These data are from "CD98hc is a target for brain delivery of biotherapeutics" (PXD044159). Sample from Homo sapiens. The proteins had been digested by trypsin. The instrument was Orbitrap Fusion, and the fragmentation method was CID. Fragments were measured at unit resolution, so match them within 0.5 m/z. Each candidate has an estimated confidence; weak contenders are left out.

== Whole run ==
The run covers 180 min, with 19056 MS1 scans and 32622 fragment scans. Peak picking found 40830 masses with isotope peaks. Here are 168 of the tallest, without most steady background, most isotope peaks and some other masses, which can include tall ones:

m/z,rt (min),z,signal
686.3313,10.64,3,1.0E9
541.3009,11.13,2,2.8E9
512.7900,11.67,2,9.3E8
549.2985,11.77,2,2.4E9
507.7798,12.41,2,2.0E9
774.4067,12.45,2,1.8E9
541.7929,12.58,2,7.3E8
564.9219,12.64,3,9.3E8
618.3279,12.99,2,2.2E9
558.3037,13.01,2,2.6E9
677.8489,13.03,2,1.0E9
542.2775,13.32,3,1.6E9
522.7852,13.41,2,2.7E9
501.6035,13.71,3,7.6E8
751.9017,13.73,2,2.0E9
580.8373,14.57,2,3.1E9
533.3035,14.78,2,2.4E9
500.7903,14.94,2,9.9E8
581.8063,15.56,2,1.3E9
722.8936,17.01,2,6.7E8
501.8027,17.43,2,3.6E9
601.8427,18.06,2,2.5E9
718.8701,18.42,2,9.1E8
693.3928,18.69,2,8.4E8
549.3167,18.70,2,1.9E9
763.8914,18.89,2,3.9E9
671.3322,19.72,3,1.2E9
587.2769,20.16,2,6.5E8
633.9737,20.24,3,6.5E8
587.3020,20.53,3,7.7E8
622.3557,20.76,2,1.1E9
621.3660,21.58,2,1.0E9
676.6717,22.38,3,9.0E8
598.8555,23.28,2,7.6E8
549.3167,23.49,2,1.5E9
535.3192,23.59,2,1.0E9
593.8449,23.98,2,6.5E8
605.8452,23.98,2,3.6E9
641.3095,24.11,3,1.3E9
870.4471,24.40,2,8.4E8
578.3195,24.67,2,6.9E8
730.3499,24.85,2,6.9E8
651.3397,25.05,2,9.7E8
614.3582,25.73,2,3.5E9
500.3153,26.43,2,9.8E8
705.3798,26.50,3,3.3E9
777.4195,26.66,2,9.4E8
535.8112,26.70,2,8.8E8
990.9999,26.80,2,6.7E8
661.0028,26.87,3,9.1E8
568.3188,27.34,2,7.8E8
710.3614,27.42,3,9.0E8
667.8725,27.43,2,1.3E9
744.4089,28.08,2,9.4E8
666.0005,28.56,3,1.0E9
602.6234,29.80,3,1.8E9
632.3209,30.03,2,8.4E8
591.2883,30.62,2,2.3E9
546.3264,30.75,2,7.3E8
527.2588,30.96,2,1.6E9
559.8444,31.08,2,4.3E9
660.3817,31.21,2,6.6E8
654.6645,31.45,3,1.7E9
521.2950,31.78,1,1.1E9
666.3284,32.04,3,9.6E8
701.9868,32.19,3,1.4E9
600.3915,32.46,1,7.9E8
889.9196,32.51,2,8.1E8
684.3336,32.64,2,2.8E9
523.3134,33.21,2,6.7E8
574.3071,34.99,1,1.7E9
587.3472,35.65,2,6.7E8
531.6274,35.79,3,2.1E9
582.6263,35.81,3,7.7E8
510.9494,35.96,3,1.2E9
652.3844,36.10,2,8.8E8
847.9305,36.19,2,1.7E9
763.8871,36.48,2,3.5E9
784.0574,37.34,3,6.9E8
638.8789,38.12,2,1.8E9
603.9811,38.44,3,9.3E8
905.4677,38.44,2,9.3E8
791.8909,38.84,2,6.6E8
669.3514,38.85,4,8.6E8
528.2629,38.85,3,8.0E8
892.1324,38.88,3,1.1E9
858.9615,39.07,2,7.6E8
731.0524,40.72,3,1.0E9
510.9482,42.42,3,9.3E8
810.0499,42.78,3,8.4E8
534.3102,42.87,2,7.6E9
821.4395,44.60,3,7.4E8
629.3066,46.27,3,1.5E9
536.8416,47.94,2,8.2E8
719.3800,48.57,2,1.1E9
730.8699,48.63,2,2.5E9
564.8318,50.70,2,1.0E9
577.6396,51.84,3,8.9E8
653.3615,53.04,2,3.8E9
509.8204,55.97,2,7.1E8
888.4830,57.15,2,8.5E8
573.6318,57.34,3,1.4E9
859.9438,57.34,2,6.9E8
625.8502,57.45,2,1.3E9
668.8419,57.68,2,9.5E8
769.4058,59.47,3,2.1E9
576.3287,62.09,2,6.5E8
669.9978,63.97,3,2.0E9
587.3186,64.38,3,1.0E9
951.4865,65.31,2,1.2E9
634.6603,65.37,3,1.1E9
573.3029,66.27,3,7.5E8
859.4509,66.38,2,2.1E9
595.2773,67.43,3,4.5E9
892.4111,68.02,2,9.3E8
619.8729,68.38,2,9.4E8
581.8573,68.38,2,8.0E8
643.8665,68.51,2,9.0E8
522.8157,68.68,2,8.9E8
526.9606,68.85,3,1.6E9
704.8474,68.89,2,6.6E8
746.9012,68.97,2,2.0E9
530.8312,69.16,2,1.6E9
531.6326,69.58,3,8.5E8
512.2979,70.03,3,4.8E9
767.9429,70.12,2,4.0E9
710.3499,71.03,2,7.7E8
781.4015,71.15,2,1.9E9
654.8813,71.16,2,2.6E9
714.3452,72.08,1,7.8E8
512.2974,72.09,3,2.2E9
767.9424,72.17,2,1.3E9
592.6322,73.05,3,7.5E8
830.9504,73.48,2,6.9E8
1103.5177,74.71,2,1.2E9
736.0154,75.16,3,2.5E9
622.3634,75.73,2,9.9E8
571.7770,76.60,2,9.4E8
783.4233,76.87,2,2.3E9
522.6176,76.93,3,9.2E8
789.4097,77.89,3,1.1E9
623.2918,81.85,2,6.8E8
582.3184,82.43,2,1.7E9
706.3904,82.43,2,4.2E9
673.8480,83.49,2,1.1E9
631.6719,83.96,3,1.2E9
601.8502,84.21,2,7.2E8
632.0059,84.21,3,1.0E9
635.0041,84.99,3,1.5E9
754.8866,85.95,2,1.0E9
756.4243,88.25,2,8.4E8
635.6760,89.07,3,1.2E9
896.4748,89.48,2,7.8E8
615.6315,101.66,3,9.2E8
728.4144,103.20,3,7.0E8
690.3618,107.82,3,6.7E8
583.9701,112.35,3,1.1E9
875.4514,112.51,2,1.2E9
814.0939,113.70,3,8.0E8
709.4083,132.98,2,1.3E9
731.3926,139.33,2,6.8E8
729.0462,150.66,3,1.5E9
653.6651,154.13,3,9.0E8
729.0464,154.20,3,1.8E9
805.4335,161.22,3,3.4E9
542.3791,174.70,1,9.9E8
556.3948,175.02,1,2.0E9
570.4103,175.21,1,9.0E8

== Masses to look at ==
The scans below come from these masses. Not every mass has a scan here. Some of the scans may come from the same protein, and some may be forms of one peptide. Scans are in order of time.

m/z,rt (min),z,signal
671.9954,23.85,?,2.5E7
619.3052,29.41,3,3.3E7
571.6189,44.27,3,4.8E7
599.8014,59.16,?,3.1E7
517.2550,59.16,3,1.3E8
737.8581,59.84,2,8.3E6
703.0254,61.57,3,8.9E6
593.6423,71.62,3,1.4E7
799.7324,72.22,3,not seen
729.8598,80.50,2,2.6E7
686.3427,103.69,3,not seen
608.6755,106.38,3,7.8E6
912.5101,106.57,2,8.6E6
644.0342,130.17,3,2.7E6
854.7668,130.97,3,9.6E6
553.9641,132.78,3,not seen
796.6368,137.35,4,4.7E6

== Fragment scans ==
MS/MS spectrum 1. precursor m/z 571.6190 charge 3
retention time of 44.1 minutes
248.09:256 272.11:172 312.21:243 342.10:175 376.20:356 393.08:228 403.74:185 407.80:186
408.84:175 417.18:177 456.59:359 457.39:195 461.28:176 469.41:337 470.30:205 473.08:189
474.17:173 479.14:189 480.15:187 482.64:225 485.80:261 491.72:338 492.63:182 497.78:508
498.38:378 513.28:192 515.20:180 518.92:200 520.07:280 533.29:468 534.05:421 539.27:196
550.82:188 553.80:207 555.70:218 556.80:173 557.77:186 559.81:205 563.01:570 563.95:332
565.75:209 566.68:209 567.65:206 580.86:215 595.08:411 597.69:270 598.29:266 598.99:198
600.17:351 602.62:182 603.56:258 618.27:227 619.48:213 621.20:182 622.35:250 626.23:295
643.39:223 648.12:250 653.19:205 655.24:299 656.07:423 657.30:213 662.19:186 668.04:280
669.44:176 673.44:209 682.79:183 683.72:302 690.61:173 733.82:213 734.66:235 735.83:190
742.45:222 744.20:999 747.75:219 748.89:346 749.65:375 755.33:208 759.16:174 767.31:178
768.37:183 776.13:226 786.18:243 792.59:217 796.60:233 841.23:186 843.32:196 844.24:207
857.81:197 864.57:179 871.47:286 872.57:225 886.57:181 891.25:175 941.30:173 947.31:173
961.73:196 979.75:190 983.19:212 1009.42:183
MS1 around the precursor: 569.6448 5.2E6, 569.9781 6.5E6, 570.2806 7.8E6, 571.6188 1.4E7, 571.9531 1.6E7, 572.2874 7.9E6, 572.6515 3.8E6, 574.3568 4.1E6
Peaks accounted for: none
Best match: unknown

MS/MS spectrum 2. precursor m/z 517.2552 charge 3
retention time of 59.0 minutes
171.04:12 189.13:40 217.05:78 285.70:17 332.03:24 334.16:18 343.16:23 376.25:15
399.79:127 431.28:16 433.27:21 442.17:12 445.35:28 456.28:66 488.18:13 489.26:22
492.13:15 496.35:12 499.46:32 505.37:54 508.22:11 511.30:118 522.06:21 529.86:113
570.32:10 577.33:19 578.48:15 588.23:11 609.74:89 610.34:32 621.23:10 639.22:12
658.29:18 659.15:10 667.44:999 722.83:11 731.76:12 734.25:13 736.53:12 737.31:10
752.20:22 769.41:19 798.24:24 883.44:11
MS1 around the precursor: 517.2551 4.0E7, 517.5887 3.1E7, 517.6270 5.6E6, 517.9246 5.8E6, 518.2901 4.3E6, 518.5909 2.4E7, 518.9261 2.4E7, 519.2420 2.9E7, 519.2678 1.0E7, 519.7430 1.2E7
Peaks accounted for: y2 +GK(tmt) (433.27) | y4(2+) +DH (343.16) | y5(2+) +L (399.79) | y6(2+) +I (456.28) | y7(2+) +F (529.86) | y8(2+) +C(cam) (609.74) | y9(2+) +D (667.44) | y9(3+) (445.35) | b2 +SE (217.05) | b3 +D (332.03) | b6 +C(cam)FI (752.20) | precursor-H2O(3+) (511.30)
Best match: SEDC(cam)FILDHGK(tmt) (confidence 99%)
Source protein: Gelsolin (GSN, P06396)

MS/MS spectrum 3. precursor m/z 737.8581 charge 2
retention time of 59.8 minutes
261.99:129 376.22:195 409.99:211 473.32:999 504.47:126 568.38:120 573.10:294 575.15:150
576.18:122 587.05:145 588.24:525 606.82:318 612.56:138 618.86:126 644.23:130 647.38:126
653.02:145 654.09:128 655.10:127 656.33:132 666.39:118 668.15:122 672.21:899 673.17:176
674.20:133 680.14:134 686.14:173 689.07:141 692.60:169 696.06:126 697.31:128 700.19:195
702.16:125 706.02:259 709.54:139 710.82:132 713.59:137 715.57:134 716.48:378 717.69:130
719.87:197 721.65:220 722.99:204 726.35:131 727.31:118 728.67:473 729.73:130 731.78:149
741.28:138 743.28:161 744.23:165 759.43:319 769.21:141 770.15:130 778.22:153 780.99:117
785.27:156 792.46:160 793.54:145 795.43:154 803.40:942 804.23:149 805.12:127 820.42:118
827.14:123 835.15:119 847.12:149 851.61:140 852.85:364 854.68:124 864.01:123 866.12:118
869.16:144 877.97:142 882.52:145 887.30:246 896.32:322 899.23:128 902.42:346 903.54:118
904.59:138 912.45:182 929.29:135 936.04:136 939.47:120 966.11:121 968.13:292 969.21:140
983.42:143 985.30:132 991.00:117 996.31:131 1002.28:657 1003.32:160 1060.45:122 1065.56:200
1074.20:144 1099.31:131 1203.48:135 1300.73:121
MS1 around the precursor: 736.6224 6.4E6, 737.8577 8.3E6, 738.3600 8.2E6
Peaks accounted for: y1 +K(tmt) (376.22) | y2 +P (473.32) | y3 +D (588.24) | y4 +Q (716.48) | y5 +S (803.40) | y6 +V (902.42) | y7 +Y (1065.56) | y8(2+) +M(ox) (606.82) | b3 +DFM(ox) (409.99) | b4 +Y (573.10) | b5 +V (672.21) | b6 +S (759.43) | b7 +Q (887.30) | b8 +D (1002.28) | b9 +P (1099.31) | b6-H2O (741.28) | b8-NH3 (985.30) | precursor-H2O(2+) (728.67) | b5+i (673.17) | y5+i (804.23) | y6+i (903.54) | b8+i (1003.32)
Best match: DFM(ox)YVSQDPK(tmt) (confidence 99%)
Source protein: Trifunctional enzyme subunit beta, mitochondrial (HADHB, P55084)

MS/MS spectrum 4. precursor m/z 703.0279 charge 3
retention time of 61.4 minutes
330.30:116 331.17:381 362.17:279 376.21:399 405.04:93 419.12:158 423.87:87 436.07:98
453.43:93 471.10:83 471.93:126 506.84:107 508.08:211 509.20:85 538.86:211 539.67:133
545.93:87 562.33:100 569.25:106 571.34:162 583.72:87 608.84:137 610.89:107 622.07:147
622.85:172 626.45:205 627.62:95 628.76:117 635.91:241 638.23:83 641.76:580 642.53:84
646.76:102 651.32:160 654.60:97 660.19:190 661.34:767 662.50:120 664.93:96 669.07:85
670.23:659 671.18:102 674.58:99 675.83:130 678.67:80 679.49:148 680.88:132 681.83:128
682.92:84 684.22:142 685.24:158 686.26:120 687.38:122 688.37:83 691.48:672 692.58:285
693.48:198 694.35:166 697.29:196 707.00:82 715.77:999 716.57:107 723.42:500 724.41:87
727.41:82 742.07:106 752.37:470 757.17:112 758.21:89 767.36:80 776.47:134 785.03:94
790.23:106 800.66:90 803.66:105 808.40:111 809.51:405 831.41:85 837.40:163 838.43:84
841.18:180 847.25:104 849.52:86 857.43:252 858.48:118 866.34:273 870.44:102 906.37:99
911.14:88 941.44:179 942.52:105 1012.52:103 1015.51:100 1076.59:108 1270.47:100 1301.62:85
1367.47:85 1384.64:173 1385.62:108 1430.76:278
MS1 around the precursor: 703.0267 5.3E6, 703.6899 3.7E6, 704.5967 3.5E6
Peaks accounted for: y1 +K(tmt) (376.21) | y3 +SY (626.45) | y4 +P (723.42) | y5 +N (837.40) | y8(2+) +AEE (583.72) | y10(2+) +LA (675.83) | b8 (870.44) | b9 +A (941.44) | b10 +A (1012.52) | b10(2+) (506.84) | b11(2+) +E (571.34) | b12(2+) +E (635.91) | b13 +N (1384.64) | b15(2+) +PS (785.03) | b16(2+) +Y (866.34) | y3+i (627.62) | y4+i (724.41) | y5+i (838.43) | b9+i (942.52) | b13+i (1385.62)
Best match: HLATGNYLAAEENPSYK(tmt) (confidence 99%)
Source protein: Inositol 1,4,5-trisphosphate-gated calcium channel ITPR3 (ITPR3, Q14573)

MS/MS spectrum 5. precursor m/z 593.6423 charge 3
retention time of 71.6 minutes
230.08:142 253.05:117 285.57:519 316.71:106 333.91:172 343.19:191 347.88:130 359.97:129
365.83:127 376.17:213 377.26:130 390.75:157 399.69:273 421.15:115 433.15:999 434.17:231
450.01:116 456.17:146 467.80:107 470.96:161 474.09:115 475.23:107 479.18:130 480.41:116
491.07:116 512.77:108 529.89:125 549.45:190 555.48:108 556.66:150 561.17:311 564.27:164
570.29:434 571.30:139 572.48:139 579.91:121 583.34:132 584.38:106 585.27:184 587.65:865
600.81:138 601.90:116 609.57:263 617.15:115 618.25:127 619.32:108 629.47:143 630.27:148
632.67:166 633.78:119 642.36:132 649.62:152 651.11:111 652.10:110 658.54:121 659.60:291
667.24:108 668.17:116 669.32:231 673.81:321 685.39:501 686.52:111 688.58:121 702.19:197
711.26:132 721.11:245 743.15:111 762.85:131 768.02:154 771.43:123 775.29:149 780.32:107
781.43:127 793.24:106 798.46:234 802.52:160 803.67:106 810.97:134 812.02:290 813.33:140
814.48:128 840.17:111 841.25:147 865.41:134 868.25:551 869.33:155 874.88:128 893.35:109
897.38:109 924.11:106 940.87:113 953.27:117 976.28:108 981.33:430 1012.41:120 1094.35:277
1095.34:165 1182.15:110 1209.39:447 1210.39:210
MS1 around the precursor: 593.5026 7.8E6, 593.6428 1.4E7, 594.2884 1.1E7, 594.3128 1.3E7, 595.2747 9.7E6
Relative to scan 2, this peptide measures about 229.16 Da heavier. The peaks in common include that scan's y2, y5(2+), y6(2+) and y7(2+). Moved by the same mass: scan 2's b3 to 561.17, b6 to 981.33.
Peaks accounted for: y1 +K(tmt) (376.17) | y2 +G (433.15) | y3 +H (570.29) | y3(2+) (285.57) | y4 +D (685.39) | y5(2+) +L (399.69) | y6(2+) +I (456.17) | y7(2+) +F (529.89) | b3 +(tmt)-SED (561.17) | b4 +C(cam) (721.11) | b5 +F (868.25) | b6 +I (981.33) | b7 +L (1094.35) | b8 +D (1209.39) | b9(2+) +H (673.81) | b10(2+) +G (702.19) | y9(2+) or y4-H2O (667.24) | precursor-H2O(3+) (587.65) | y2+i (434.17) | y3+i (571.30) | y4+i (686.52) | b5+i (869.33) | b7+i (1095.34) | b8+i (1210.39)
Best match: (tmt)-SEDC(cam)FILDHGK(tmt) (confidence 99%)
Source protein: Gelsolin (GSN, P06396)

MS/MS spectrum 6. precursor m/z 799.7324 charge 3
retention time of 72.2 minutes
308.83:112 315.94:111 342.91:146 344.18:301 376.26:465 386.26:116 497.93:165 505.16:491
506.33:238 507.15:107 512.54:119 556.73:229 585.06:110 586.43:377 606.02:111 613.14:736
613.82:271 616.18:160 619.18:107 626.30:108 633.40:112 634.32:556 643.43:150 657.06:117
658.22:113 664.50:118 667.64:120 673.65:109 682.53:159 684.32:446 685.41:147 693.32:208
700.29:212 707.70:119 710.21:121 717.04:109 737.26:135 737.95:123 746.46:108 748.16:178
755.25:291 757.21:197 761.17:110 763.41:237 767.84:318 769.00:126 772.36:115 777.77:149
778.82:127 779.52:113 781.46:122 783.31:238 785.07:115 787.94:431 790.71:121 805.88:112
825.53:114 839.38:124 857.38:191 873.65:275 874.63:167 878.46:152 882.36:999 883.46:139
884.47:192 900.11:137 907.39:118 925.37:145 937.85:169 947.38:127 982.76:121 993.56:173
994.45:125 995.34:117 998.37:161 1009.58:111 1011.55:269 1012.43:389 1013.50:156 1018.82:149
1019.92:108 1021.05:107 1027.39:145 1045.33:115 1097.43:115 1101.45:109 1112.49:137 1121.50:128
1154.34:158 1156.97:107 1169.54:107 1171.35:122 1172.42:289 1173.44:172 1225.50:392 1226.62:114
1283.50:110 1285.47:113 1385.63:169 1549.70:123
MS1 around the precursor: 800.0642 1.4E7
Peaks accounted for: y1 +K(tmt) (376.26) | y2 +E (505.16) | y3 +E (634.32) | y5 +QY (925.37) | y6 +S (1012.43) | y7 +C(cam) (1172.42) | y8 +L (1285.47) | y8(2+) (643.43) | y9(2+) +N (700.29) | y10(2+) +N (757.21) | y12(2+) +AE (857.38) | y16(2+) (1027.39) | b1 +(tmt)-N (344.18) | b5 (684.32) | b6 +A (755.25) | b7 +E (884.47) | b8 +N (998.37) | b9 +N (1112.49) | b9(2+) (556.73) | b10 +L (1225.50) | b10(2+) (613.14) | b11 +C(cam) (1385.63) | b11(2+) (693.32) | b14(2+) +SQY (882.36) | b16(2+) +EE (1011.55) | b6-H2O or b12(2+) (737.26) | y5-H2O or y13(2+) (907.39) | b5+i (685.41) | y6+i (1013.50) | y7+i (1173.44) | b10+i (1226.62)
Best match: (tmt)-NPGSVAENNLC(cam)SQYEEK(tmt) (confidence 99%)
Source protein: Interferon-induced GTP-binding protein Mx1 (MX1, P20591)

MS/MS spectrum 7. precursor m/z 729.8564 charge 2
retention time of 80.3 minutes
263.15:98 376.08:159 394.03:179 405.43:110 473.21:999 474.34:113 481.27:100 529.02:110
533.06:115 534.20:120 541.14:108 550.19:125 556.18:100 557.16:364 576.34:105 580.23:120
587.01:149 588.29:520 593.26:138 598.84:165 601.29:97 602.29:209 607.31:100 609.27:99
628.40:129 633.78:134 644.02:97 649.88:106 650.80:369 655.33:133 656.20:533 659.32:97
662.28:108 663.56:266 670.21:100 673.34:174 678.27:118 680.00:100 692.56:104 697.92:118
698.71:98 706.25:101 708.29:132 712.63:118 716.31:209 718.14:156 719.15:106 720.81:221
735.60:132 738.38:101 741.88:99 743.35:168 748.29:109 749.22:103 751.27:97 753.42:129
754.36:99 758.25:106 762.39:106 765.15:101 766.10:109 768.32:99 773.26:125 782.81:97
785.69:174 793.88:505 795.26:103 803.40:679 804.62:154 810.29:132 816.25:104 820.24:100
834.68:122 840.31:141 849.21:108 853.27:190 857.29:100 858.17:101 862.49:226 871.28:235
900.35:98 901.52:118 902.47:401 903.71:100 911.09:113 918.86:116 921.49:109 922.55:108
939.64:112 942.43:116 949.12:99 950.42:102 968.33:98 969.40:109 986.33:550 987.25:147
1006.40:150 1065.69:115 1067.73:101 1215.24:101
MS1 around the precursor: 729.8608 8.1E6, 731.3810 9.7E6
Against scan 3, this peptide measures about 16.00 Da lighter. The peaks in common include scan 3's y2, y3, y4, y5 and y6. Shifted by that mass: that scan's b3 to 394.03, b4 to 557.16, b5 to 656.20, b7 to 871.28, b8 to 986.33.
Peaks accounted for: y2 +PK(tmt) (473.21) | y3 +D (588.29) | y4 +Q (716.31) | y5 +S (803.40) | y6 +V (902.47) | b2 +DF (263.15) | b3 +M (394.03) | b4 +Y (557.16) | b5 +V (656.20) | b7 +SQ (871.28) | b8 +D (986.33) | b7-H2O (853.27) | b8-H2O (968.33) | b3-H2O or y1 (376.08) | precursor-H2O(2+) (720.81) | y2+i (474.34) | b8+i (987.25)
Best match: DFMYVSQDPK(tmt) (confidence 99%)
Source protein: Trifunctional enzyme subunit beta, mitochondrial (HADHB, P55084)

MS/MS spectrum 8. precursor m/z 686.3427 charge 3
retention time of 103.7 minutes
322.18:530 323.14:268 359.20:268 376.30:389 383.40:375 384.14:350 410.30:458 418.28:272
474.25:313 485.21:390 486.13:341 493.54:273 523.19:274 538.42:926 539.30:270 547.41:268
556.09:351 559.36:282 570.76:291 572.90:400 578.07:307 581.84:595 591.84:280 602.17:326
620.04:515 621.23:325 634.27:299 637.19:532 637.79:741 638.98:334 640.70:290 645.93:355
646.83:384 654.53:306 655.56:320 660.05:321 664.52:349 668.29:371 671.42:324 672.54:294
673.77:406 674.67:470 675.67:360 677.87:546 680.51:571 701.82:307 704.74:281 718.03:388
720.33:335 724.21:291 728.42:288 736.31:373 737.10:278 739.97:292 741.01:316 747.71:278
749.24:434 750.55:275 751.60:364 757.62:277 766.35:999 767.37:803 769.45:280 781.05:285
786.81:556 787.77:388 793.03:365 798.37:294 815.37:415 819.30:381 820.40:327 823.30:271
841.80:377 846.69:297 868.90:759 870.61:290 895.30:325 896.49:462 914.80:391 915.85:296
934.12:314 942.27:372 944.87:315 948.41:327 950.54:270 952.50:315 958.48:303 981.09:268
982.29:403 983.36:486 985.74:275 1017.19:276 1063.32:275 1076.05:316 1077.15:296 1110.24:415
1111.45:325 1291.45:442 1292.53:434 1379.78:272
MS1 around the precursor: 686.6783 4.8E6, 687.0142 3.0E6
Peaks accounted for: y2 +FR (322.18) | y3 +Y (485.21) | y4 +A (556.09) | y6 +PI (766.35) | y7 +E (895.30) | y8 +S (982.29) | y9 +Q (1110.24) | y10(2+) +Q (620.04) | y11(2+) +A (655.56) | b1 +(tmt)-E (359.20) | b5 (819.30) | b7(2+) +QQ (538.42) | b8(2+) +S (581.84) | b9 +E (1291.45) | b11(2+) +PI (751.60) | b12(2+) +A (786.81) | b14(2+) +YF (942.27) | precursor-H2O(3+) (680.51) | b9+i (1292.53)
Best match: (tmt)-EPYEAQQSEPIAYFR (confidence 99%)
Source protein: Sodium-dependent lysophosphatidylcholine symporter 1 (MFSD2A, Q8NA29)

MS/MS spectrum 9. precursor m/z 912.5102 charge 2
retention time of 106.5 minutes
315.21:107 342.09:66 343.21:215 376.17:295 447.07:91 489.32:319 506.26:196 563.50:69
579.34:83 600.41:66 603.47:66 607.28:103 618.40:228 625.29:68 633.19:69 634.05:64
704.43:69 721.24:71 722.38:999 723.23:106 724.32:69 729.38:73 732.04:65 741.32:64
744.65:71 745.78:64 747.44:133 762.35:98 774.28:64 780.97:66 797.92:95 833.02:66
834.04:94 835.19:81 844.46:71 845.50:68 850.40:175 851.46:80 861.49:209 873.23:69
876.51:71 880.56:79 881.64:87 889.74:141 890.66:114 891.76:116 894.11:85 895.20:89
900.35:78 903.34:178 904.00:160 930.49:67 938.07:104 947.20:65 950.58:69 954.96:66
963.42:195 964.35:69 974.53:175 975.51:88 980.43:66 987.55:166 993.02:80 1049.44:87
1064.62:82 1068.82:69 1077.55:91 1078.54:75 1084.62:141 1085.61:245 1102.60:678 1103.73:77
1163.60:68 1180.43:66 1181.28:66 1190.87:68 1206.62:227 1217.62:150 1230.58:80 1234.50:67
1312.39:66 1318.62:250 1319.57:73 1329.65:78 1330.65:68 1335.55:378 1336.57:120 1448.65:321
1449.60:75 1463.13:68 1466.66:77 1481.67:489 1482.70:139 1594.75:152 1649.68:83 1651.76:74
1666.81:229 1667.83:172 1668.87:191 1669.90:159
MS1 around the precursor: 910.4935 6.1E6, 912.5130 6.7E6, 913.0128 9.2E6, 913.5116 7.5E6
Peaks accounted for: y1 +K(tmt) (376.17) | y2 +I (489.32) | y3 +E (618.40) | y4 +E (747.44) | y5 +N (861.49) | y6 +L (974.53) | y7 +Q (1102.60) | y8 +D (1217.62) | y9 +T (1318.62) | y10 +Y (1481.67) | y10(2+) (741.32) | b1 +(tmt)-I (343.21) | b2 +Y (506.26) | b3 +T (607.28) | b4 +D (722.38) | b5 +Q (850.40) | b6 +L (963.42) | b7 +N (1077.55) | b8 +E (1206.62) | b9 +E (1335.55) | b10 +I (1448.65) | y4-H2O (729.38) | y5-NH3 (844.46) | y7-H2O (1084.62) | y7-NH3 (1085.61) | b4-H2O (704.43) | a1 (315.21) | a3 (579.34) | precursor-H2O(2+) (903.34) | b4+i (723.23) | b5+i (851.46) | b6+i (964.35) | y6+i (975.51) | b7+i (1078.54) | y7+i (1103.73) | y9+i (1319.57) | b9+i (1336.57) | b10+i (1449.60) | y10+i (1482.70)
Best match: (tmt)-IYTDQLNEEIK(tmt) (confidence 99%)
Source protein: GTPase IMAP family member 7 (GIMAP7, Q8NHV1)

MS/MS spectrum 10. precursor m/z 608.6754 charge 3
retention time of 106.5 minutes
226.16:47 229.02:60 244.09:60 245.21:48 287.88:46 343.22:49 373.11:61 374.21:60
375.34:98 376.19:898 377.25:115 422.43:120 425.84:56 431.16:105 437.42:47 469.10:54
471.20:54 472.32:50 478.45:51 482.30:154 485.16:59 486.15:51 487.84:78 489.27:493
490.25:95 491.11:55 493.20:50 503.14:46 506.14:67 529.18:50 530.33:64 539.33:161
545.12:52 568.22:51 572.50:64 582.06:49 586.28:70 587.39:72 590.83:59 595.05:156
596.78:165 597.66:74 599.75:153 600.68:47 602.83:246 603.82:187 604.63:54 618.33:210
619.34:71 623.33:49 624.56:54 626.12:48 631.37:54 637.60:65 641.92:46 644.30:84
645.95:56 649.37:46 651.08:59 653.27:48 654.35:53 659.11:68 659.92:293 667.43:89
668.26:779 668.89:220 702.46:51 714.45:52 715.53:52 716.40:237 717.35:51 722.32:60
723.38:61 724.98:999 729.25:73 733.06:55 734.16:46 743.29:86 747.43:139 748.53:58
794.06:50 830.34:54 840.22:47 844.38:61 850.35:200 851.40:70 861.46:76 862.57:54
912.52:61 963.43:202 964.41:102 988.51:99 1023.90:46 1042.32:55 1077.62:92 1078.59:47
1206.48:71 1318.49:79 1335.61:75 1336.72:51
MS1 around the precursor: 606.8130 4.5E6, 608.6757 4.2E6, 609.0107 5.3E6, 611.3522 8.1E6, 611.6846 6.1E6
Same neutral mass as scan 9, in a different charge state and at about the same time. Shared peaks include scan 9's b7, b8, b9, y1, y2, y3, y4 and y5.
Peaks accounted for: y1 +K(tmt) (376.19) | y2 +I (489.27) | y3 +E (618.33) | y4 +E (747.43) | y5 +N (861.46) | y5(2+) (431.16) | y6(2+) +L (487.84) | y9(2+) +TDQ (659.92) | b1 +(tmt)-I (343.22) | b4 +YTD (722.32) | b5 +Q (850.35) | b6 +L (963.43) | b6(2+) (482.30) | b7 +N (1077.62) | b7(2+) (539.33) | b8 +E (1206.48) | b9 +E (1335.61) | b9(2+) (668.26) | b10(2+) +I (724.98) | precursor-H2O(3+) (602.83) | y1+i (377.25) | y2+i (490.25) | y3+i (619.34) | y4+i (748.53) | b5+i (851.40) | y5+i (862.57) | b6+i (964.41) | b7+i (1078.59) | b9+i (1336.72)
Best match: (tmt)-IYTDQLNEEIK(tmt) (confidence 99%)
Source protein: GTPase IMAP family member 7 (GIMAP7, Q8NHV1)

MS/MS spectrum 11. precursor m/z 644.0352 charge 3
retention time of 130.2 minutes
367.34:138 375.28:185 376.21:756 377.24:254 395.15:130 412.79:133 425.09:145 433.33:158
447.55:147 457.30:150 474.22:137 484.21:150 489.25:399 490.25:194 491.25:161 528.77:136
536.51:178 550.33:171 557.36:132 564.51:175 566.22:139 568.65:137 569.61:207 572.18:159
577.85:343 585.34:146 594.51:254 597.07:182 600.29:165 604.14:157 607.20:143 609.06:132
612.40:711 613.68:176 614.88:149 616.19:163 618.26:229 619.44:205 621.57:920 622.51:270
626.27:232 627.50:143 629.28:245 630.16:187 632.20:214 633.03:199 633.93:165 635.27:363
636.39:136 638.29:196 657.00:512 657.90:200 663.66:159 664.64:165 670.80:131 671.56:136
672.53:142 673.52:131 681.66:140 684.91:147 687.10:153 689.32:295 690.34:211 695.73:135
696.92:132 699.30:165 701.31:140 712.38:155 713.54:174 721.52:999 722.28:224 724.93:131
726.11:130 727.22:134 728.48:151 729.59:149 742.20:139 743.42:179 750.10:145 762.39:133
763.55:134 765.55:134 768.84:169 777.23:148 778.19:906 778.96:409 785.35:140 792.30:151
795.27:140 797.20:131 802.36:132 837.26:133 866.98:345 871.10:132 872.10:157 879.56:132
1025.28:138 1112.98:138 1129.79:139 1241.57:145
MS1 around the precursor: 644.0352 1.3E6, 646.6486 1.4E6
Peaks accounted for: y1 +K(tmt) (376.21) | y2 +L (489.25) | y3 +E (618.26) | y4 +A (689.32) | y5 +L (802.36) | y8(2+) +QEQ (594.51) | b5 (743.42) | b9 (1241.57) | b9(2+) (621.57) | b10(2+) +A (657.00) | b11(2+) +E (721.52) | b12(2+) +L (778.19) | b9-H2O(2+) (612.40) | y1+i (377.24)
Best match: (tmt)-ELEAAQEQLAELK(tmt) (confidence 99%)
Source protein: GRIP and coiled-coil domain-containing protein 1 (GCC1, Q96CN9)

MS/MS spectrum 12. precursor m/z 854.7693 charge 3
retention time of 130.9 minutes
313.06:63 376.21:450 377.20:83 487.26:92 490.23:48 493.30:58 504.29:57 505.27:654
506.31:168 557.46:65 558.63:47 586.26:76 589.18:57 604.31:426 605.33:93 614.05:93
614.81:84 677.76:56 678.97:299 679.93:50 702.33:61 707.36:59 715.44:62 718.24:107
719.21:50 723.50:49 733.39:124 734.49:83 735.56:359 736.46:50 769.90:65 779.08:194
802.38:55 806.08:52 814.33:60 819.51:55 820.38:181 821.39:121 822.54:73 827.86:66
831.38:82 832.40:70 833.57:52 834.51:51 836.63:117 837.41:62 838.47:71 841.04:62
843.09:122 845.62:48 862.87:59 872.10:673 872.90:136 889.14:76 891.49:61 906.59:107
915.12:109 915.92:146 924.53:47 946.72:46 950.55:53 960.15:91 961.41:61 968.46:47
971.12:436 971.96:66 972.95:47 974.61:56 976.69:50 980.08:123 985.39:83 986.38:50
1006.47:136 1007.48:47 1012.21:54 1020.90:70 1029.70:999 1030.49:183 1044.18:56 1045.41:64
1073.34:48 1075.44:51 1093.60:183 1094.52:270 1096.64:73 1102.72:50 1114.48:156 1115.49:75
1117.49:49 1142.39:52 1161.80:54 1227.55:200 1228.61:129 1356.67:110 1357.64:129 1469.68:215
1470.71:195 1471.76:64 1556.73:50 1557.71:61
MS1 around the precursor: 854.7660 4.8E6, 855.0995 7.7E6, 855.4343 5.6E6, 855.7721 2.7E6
Peaks accounted for: y1 +K(tmt) (376.21) | y2 +E (505.27) | y3 +V (604.31) | y4 +E (733.39) | y5 +S (820.38) | y6 +A (891.49) | y7 +D (1006.47) | y8 +S (1093.60) | y17(2+) (1117.49) | b4 (707.36) | b6 +DY (985.39) | b7 +E (1114.48) | b8 +I (1227.55) | b9 +E (1356.67) | b9(2+) (678.97) | b10 +I (1469.68) | b10(2+) (735.56) | b11 +S (1556.73) | b11(2+) (779.08) | b12(2+) +D (836.63) | b13(2+) +A (872.10) | b14(2+) +S (915.92) | b15(2+) +E (980.08) | b16(2+) +V (1029.70) | y2-H2O (487.26) | y4-H2O (715.44) | y5-H2O (802.38) | b6-NH3 (968.46) | b14-H2O(2+) (906.59) | b15-H2O(2+) (971.12) | y1+i (377.20) | y2+i (506.31) | y3+i (605.33) | y5+i (821.39) | b6+i (986.38) | y7+i (1007.48) | b7+i (1115.49) | b8+i (1228.61) | b10+i (1470.71)
Best match: (tmt)-VSYQDYEIEISDASEVEK(tmt) (confidence 99%)
Source protein: Interferon-induced GTP-binding protein Mx1 (MX1, P20591)

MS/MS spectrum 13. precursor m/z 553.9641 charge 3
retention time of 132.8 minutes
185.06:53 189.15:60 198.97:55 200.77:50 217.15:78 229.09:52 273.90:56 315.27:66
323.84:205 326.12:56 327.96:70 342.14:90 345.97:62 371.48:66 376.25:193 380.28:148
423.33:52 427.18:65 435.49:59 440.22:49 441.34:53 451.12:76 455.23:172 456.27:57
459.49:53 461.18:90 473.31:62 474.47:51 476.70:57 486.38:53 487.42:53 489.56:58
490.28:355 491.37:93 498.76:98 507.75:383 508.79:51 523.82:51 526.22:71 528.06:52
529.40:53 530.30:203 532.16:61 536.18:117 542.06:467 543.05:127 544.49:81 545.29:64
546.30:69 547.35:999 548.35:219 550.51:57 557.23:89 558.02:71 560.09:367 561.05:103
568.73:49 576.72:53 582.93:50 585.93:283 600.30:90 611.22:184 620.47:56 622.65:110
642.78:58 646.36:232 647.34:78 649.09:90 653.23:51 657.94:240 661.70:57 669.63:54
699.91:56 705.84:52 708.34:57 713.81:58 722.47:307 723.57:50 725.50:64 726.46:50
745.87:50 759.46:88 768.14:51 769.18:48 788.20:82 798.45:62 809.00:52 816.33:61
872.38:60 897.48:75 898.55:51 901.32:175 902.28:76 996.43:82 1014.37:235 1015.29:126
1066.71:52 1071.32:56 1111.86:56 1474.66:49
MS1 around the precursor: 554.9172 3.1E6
Peaks accounted for: y1 +K(tmt) (376.25) | y2 +N (490.28) | y3 +G (547.35) | y4 +V (646.36) | y4(2+) (323.84) | y5 +L (759.46) | y5(2+) (380.28) | y9(2+) (600.30) | y10(2+) +D (657.94) | y11(2+) +E (722.47) | b2 +DT (217.15) | b4 +ED (461.18) | b5 +V (560.09) | b7 +PM (788.20) | b8 +I (901.32) | b8(2+) (451.12) | b9 +L (1014.37) | b9(2+) (507.75) | b10(2+) +V (557.23) | b11(2+) +G (585.93) | b12(2+) +N (642.78) | y3-NH3 (530.30) | b9-H2O (996.43) | b9-H2O(2+) (498.76) | b5-H2O or y8-H2O(2+) (542.06) | y2+i (491.37) | y3+i (548.35) | b5+i (561.05) | y4+i (647.34) | b8+i (902.28) | b9+i (1015.29)
Best match: DTEDVPMILVGNK(tmt) (confidence 99%)
Source protein: Ras-related protein Rap-1A (RAP1A, P62834)

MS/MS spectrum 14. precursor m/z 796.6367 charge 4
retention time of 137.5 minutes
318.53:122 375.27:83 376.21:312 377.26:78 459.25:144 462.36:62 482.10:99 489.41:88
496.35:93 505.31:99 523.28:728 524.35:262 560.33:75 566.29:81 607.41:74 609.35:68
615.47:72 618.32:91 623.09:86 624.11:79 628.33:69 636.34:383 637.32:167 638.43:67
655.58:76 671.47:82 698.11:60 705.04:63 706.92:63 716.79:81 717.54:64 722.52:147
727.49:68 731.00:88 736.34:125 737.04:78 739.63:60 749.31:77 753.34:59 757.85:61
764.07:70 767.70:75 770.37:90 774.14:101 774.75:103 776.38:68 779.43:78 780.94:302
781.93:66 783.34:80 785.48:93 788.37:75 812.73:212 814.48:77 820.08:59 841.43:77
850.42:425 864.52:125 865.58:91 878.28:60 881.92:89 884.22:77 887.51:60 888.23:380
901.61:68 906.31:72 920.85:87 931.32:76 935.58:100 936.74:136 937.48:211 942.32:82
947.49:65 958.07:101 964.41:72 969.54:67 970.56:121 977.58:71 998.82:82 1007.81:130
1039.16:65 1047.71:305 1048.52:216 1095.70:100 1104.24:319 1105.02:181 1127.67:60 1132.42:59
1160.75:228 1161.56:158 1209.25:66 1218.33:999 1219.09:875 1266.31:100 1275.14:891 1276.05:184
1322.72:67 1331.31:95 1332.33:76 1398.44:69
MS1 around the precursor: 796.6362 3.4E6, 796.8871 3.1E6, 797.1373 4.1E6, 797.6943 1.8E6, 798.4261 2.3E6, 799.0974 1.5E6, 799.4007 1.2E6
Peaks accounted for: y1 +K(tmt) (376.21) | y2 +M(ox) (523.28) | y7 (1047.71) | y14(2+) (931.32) | y21(2+) (1275.14) | b7 (864.52) | b19(2+) (1104.24) | b23(2+) (1331.31) | y2-H2O (505.31) | y21-H2O(2+) (1266.31) | b4-NH3 (618.32) | b19-H2O(2+) (1095.70) | a8 (935.58) | y8 or y18(2+) (1160.75) | y2+i (524.35) | y7+i (1048.52)
Best match: (tmt)-FNGSDGGVSWSPMDDELLAQPQ(deam)VM(ox)K(tmt) (confidence 40%); else (tmt)-FNGSDGGVSWSPMDDELLAQ(deam)PQVM(ox)K(tmt) (confidence 35%); else (tmt)-FN(deam)GSDGGVSWSPMDDELLAQPQVM(ox)K(tmt) (confidence 5%); else anything else (confidence 20%)
The peaks do not settle the modification site.
Source protein: SEC14 domain and spectrin repeat-containing protein 1 (SESTD1, Q86VW0), if the peptide is right

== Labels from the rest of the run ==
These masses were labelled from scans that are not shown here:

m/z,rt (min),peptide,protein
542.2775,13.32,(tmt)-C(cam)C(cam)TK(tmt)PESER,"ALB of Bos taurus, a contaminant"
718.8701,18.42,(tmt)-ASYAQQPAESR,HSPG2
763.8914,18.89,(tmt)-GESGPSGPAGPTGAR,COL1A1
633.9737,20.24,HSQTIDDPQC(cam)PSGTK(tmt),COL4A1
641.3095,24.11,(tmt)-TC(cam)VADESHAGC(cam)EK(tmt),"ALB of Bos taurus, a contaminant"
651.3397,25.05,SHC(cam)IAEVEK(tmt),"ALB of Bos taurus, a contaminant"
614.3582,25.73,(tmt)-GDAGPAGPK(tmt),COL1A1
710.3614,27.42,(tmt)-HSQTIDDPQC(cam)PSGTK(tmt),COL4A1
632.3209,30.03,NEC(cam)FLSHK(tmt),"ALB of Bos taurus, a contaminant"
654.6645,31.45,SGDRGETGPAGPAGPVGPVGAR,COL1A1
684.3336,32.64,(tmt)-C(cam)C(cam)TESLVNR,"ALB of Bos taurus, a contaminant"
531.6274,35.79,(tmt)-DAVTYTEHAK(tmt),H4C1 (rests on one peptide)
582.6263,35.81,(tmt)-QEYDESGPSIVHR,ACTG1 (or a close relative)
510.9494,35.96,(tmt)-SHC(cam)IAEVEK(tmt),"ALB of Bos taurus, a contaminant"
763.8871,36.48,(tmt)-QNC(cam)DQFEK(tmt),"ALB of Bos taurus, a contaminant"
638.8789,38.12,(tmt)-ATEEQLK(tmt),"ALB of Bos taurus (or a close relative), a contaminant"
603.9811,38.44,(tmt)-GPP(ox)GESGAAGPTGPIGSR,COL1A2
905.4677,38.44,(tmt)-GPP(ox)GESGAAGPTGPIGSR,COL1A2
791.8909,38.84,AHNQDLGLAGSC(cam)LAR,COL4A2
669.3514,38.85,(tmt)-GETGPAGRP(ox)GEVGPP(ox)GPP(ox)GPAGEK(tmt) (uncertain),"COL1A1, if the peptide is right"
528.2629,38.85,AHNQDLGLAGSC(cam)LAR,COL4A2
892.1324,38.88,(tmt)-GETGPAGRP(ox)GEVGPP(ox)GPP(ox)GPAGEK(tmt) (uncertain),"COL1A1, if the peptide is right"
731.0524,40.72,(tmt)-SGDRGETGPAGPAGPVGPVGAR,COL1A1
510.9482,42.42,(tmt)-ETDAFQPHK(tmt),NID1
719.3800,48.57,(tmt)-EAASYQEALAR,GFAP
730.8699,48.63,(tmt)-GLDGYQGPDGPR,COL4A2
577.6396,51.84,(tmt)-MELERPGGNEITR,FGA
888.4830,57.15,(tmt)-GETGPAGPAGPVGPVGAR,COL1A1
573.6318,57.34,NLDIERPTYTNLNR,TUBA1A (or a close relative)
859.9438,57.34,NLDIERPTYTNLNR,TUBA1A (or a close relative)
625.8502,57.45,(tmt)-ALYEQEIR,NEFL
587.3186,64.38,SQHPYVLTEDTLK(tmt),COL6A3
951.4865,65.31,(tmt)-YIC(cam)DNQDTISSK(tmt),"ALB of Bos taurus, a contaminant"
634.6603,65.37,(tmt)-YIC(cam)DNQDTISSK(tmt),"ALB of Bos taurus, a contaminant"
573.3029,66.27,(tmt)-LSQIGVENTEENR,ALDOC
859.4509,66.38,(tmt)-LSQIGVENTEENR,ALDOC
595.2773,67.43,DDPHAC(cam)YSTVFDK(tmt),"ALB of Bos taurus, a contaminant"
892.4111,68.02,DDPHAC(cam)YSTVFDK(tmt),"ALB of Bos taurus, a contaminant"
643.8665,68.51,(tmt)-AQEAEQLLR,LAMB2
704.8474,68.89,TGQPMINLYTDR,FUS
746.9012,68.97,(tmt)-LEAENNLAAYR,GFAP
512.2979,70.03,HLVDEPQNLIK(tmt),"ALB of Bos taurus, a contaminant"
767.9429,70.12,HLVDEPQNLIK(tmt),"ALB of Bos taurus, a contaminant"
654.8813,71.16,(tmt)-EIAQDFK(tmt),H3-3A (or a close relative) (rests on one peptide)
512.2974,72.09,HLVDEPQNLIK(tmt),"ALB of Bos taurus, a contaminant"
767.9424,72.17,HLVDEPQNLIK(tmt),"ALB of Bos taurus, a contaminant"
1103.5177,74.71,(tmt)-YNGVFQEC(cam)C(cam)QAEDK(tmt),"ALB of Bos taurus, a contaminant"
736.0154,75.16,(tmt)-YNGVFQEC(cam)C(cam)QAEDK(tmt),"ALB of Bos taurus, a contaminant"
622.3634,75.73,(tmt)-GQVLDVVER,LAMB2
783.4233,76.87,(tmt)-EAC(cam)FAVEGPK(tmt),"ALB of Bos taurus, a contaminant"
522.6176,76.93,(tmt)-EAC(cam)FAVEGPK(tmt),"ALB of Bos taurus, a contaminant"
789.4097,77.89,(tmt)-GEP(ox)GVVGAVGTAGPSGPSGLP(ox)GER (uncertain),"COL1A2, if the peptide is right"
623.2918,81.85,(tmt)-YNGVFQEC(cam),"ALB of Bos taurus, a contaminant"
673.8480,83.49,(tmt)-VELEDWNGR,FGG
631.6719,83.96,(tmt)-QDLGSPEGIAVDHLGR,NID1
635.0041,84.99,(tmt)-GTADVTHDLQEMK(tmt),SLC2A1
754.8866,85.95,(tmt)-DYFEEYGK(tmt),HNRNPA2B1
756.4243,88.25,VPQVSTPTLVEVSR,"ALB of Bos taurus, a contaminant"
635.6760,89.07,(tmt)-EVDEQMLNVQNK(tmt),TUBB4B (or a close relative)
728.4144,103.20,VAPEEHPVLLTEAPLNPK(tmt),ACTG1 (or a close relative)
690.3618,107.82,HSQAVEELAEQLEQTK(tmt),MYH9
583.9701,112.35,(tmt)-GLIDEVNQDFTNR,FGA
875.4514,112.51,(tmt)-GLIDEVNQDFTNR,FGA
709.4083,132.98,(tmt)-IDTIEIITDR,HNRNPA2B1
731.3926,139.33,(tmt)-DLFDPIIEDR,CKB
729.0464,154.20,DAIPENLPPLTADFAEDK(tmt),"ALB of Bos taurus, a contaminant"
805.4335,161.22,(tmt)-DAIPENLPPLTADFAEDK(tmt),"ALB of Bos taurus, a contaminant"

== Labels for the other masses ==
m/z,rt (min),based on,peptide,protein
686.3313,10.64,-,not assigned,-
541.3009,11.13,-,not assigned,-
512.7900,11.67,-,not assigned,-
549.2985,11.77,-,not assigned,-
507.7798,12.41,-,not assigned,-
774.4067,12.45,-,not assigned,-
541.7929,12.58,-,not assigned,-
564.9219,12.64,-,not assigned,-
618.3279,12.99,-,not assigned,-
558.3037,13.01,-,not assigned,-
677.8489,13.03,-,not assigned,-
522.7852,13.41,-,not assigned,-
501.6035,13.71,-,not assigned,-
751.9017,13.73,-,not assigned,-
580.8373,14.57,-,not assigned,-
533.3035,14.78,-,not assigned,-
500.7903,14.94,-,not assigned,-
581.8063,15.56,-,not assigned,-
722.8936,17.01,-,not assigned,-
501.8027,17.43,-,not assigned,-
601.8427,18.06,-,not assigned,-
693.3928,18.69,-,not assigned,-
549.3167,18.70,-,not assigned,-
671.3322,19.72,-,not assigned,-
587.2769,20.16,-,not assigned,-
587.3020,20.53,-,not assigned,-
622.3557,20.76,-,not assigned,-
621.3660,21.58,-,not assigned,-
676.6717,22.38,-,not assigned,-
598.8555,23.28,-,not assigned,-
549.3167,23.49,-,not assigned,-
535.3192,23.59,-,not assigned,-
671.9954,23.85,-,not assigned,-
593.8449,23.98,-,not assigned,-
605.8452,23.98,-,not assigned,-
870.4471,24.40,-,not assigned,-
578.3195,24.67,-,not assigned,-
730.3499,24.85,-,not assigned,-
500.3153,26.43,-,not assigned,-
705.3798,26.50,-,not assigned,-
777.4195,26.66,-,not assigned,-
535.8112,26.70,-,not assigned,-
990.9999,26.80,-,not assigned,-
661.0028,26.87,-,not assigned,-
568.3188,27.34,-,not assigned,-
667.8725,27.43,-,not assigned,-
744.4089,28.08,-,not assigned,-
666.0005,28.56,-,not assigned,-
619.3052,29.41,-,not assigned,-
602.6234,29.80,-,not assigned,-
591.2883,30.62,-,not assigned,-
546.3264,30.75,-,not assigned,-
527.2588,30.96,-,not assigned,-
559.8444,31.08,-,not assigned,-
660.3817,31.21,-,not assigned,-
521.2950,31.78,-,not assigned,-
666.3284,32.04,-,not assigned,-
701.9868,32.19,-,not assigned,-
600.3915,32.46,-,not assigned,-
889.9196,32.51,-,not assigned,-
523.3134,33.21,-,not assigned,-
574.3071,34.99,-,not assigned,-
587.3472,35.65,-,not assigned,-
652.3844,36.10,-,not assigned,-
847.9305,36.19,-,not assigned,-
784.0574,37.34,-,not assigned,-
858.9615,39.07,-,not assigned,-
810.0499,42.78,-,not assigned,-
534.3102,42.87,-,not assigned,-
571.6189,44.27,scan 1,not assigned,-
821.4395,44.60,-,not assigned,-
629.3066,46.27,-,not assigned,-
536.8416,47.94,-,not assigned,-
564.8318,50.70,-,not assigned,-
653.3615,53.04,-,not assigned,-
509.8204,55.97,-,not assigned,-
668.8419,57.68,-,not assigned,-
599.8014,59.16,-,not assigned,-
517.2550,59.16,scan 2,SEDC(cam)FILDHGK(tmt),GSN
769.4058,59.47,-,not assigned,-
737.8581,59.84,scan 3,DFM(ox)YVSQDPK(tmt),HADHB
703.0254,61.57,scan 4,HLATGNYLAAEENPSYK(tmt),ITPR3
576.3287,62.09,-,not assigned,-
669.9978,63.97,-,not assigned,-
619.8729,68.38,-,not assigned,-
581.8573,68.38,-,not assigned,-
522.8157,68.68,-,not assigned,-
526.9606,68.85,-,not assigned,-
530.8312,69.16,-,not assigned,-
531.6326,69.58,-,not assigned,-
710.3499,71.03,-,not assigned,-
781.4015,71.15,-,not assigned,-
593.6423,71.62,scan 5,(tmt)-SEDC(cam)FILDHGK(tmt),GSN
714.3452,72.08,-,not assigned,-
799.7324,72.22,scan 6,(tmt)-NPGSVAENNLC(cam)SQYEEK(tmt),MX1
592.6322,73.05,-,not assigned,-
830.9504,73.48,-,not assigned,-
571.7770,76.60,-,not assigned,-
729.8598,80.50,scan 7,DFMYVSQDPK(tmt),HADHB
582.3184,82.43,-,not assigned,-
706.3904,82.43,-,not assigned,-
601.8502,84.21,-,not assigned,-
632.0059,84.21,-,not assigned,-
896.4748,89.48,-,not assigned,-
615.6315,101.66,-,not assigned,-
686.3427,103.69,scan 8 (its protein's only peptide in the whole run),(tmt)-EPYEAQQSEPIAYFR,MFSD2A (rests on one peptide)
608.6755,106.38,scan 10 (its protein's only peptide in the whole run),(tmt)-IYTDQLNEEIK(tmt),GIMAP7 (rests on one peptide)
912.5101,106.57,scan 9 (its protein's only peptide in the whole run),(tmt)-IYTDQLNEEIK(tmt),GIMAP7 (rests on one peptide)
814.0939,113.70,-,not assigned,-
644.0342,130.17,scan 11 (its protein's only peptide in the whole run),(tmt)-ELEAAQEQLAELK(tmt),GCC1 (rests on one peptide)
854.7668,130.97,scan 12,(tmt)-VSYQDYEIEISDASEVEK(tmt),MX1
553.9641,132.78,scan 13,DTEDVPMILVGNK(tmt),RAP1A
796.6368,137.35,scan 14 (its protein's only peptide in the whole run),(tmt)-FNGSDGGVSWSPMDDELLAQPQ(deam)VM(ox)K(tmt) (only a guess),"SESTD1, if the peptide is right (rests on one peptide)"
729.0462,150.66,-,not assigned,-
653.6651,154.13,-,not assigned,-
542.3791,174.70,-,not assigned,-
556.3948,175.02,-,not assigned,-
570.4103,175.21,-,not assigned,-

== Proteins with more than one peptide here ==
- Scans 6 and 12: 2 peptides of Interferon-induced GTP-binding protein Mx1 (MX1, P20591). These scans cover residues 32-48 and 124-141 of its 662 residues.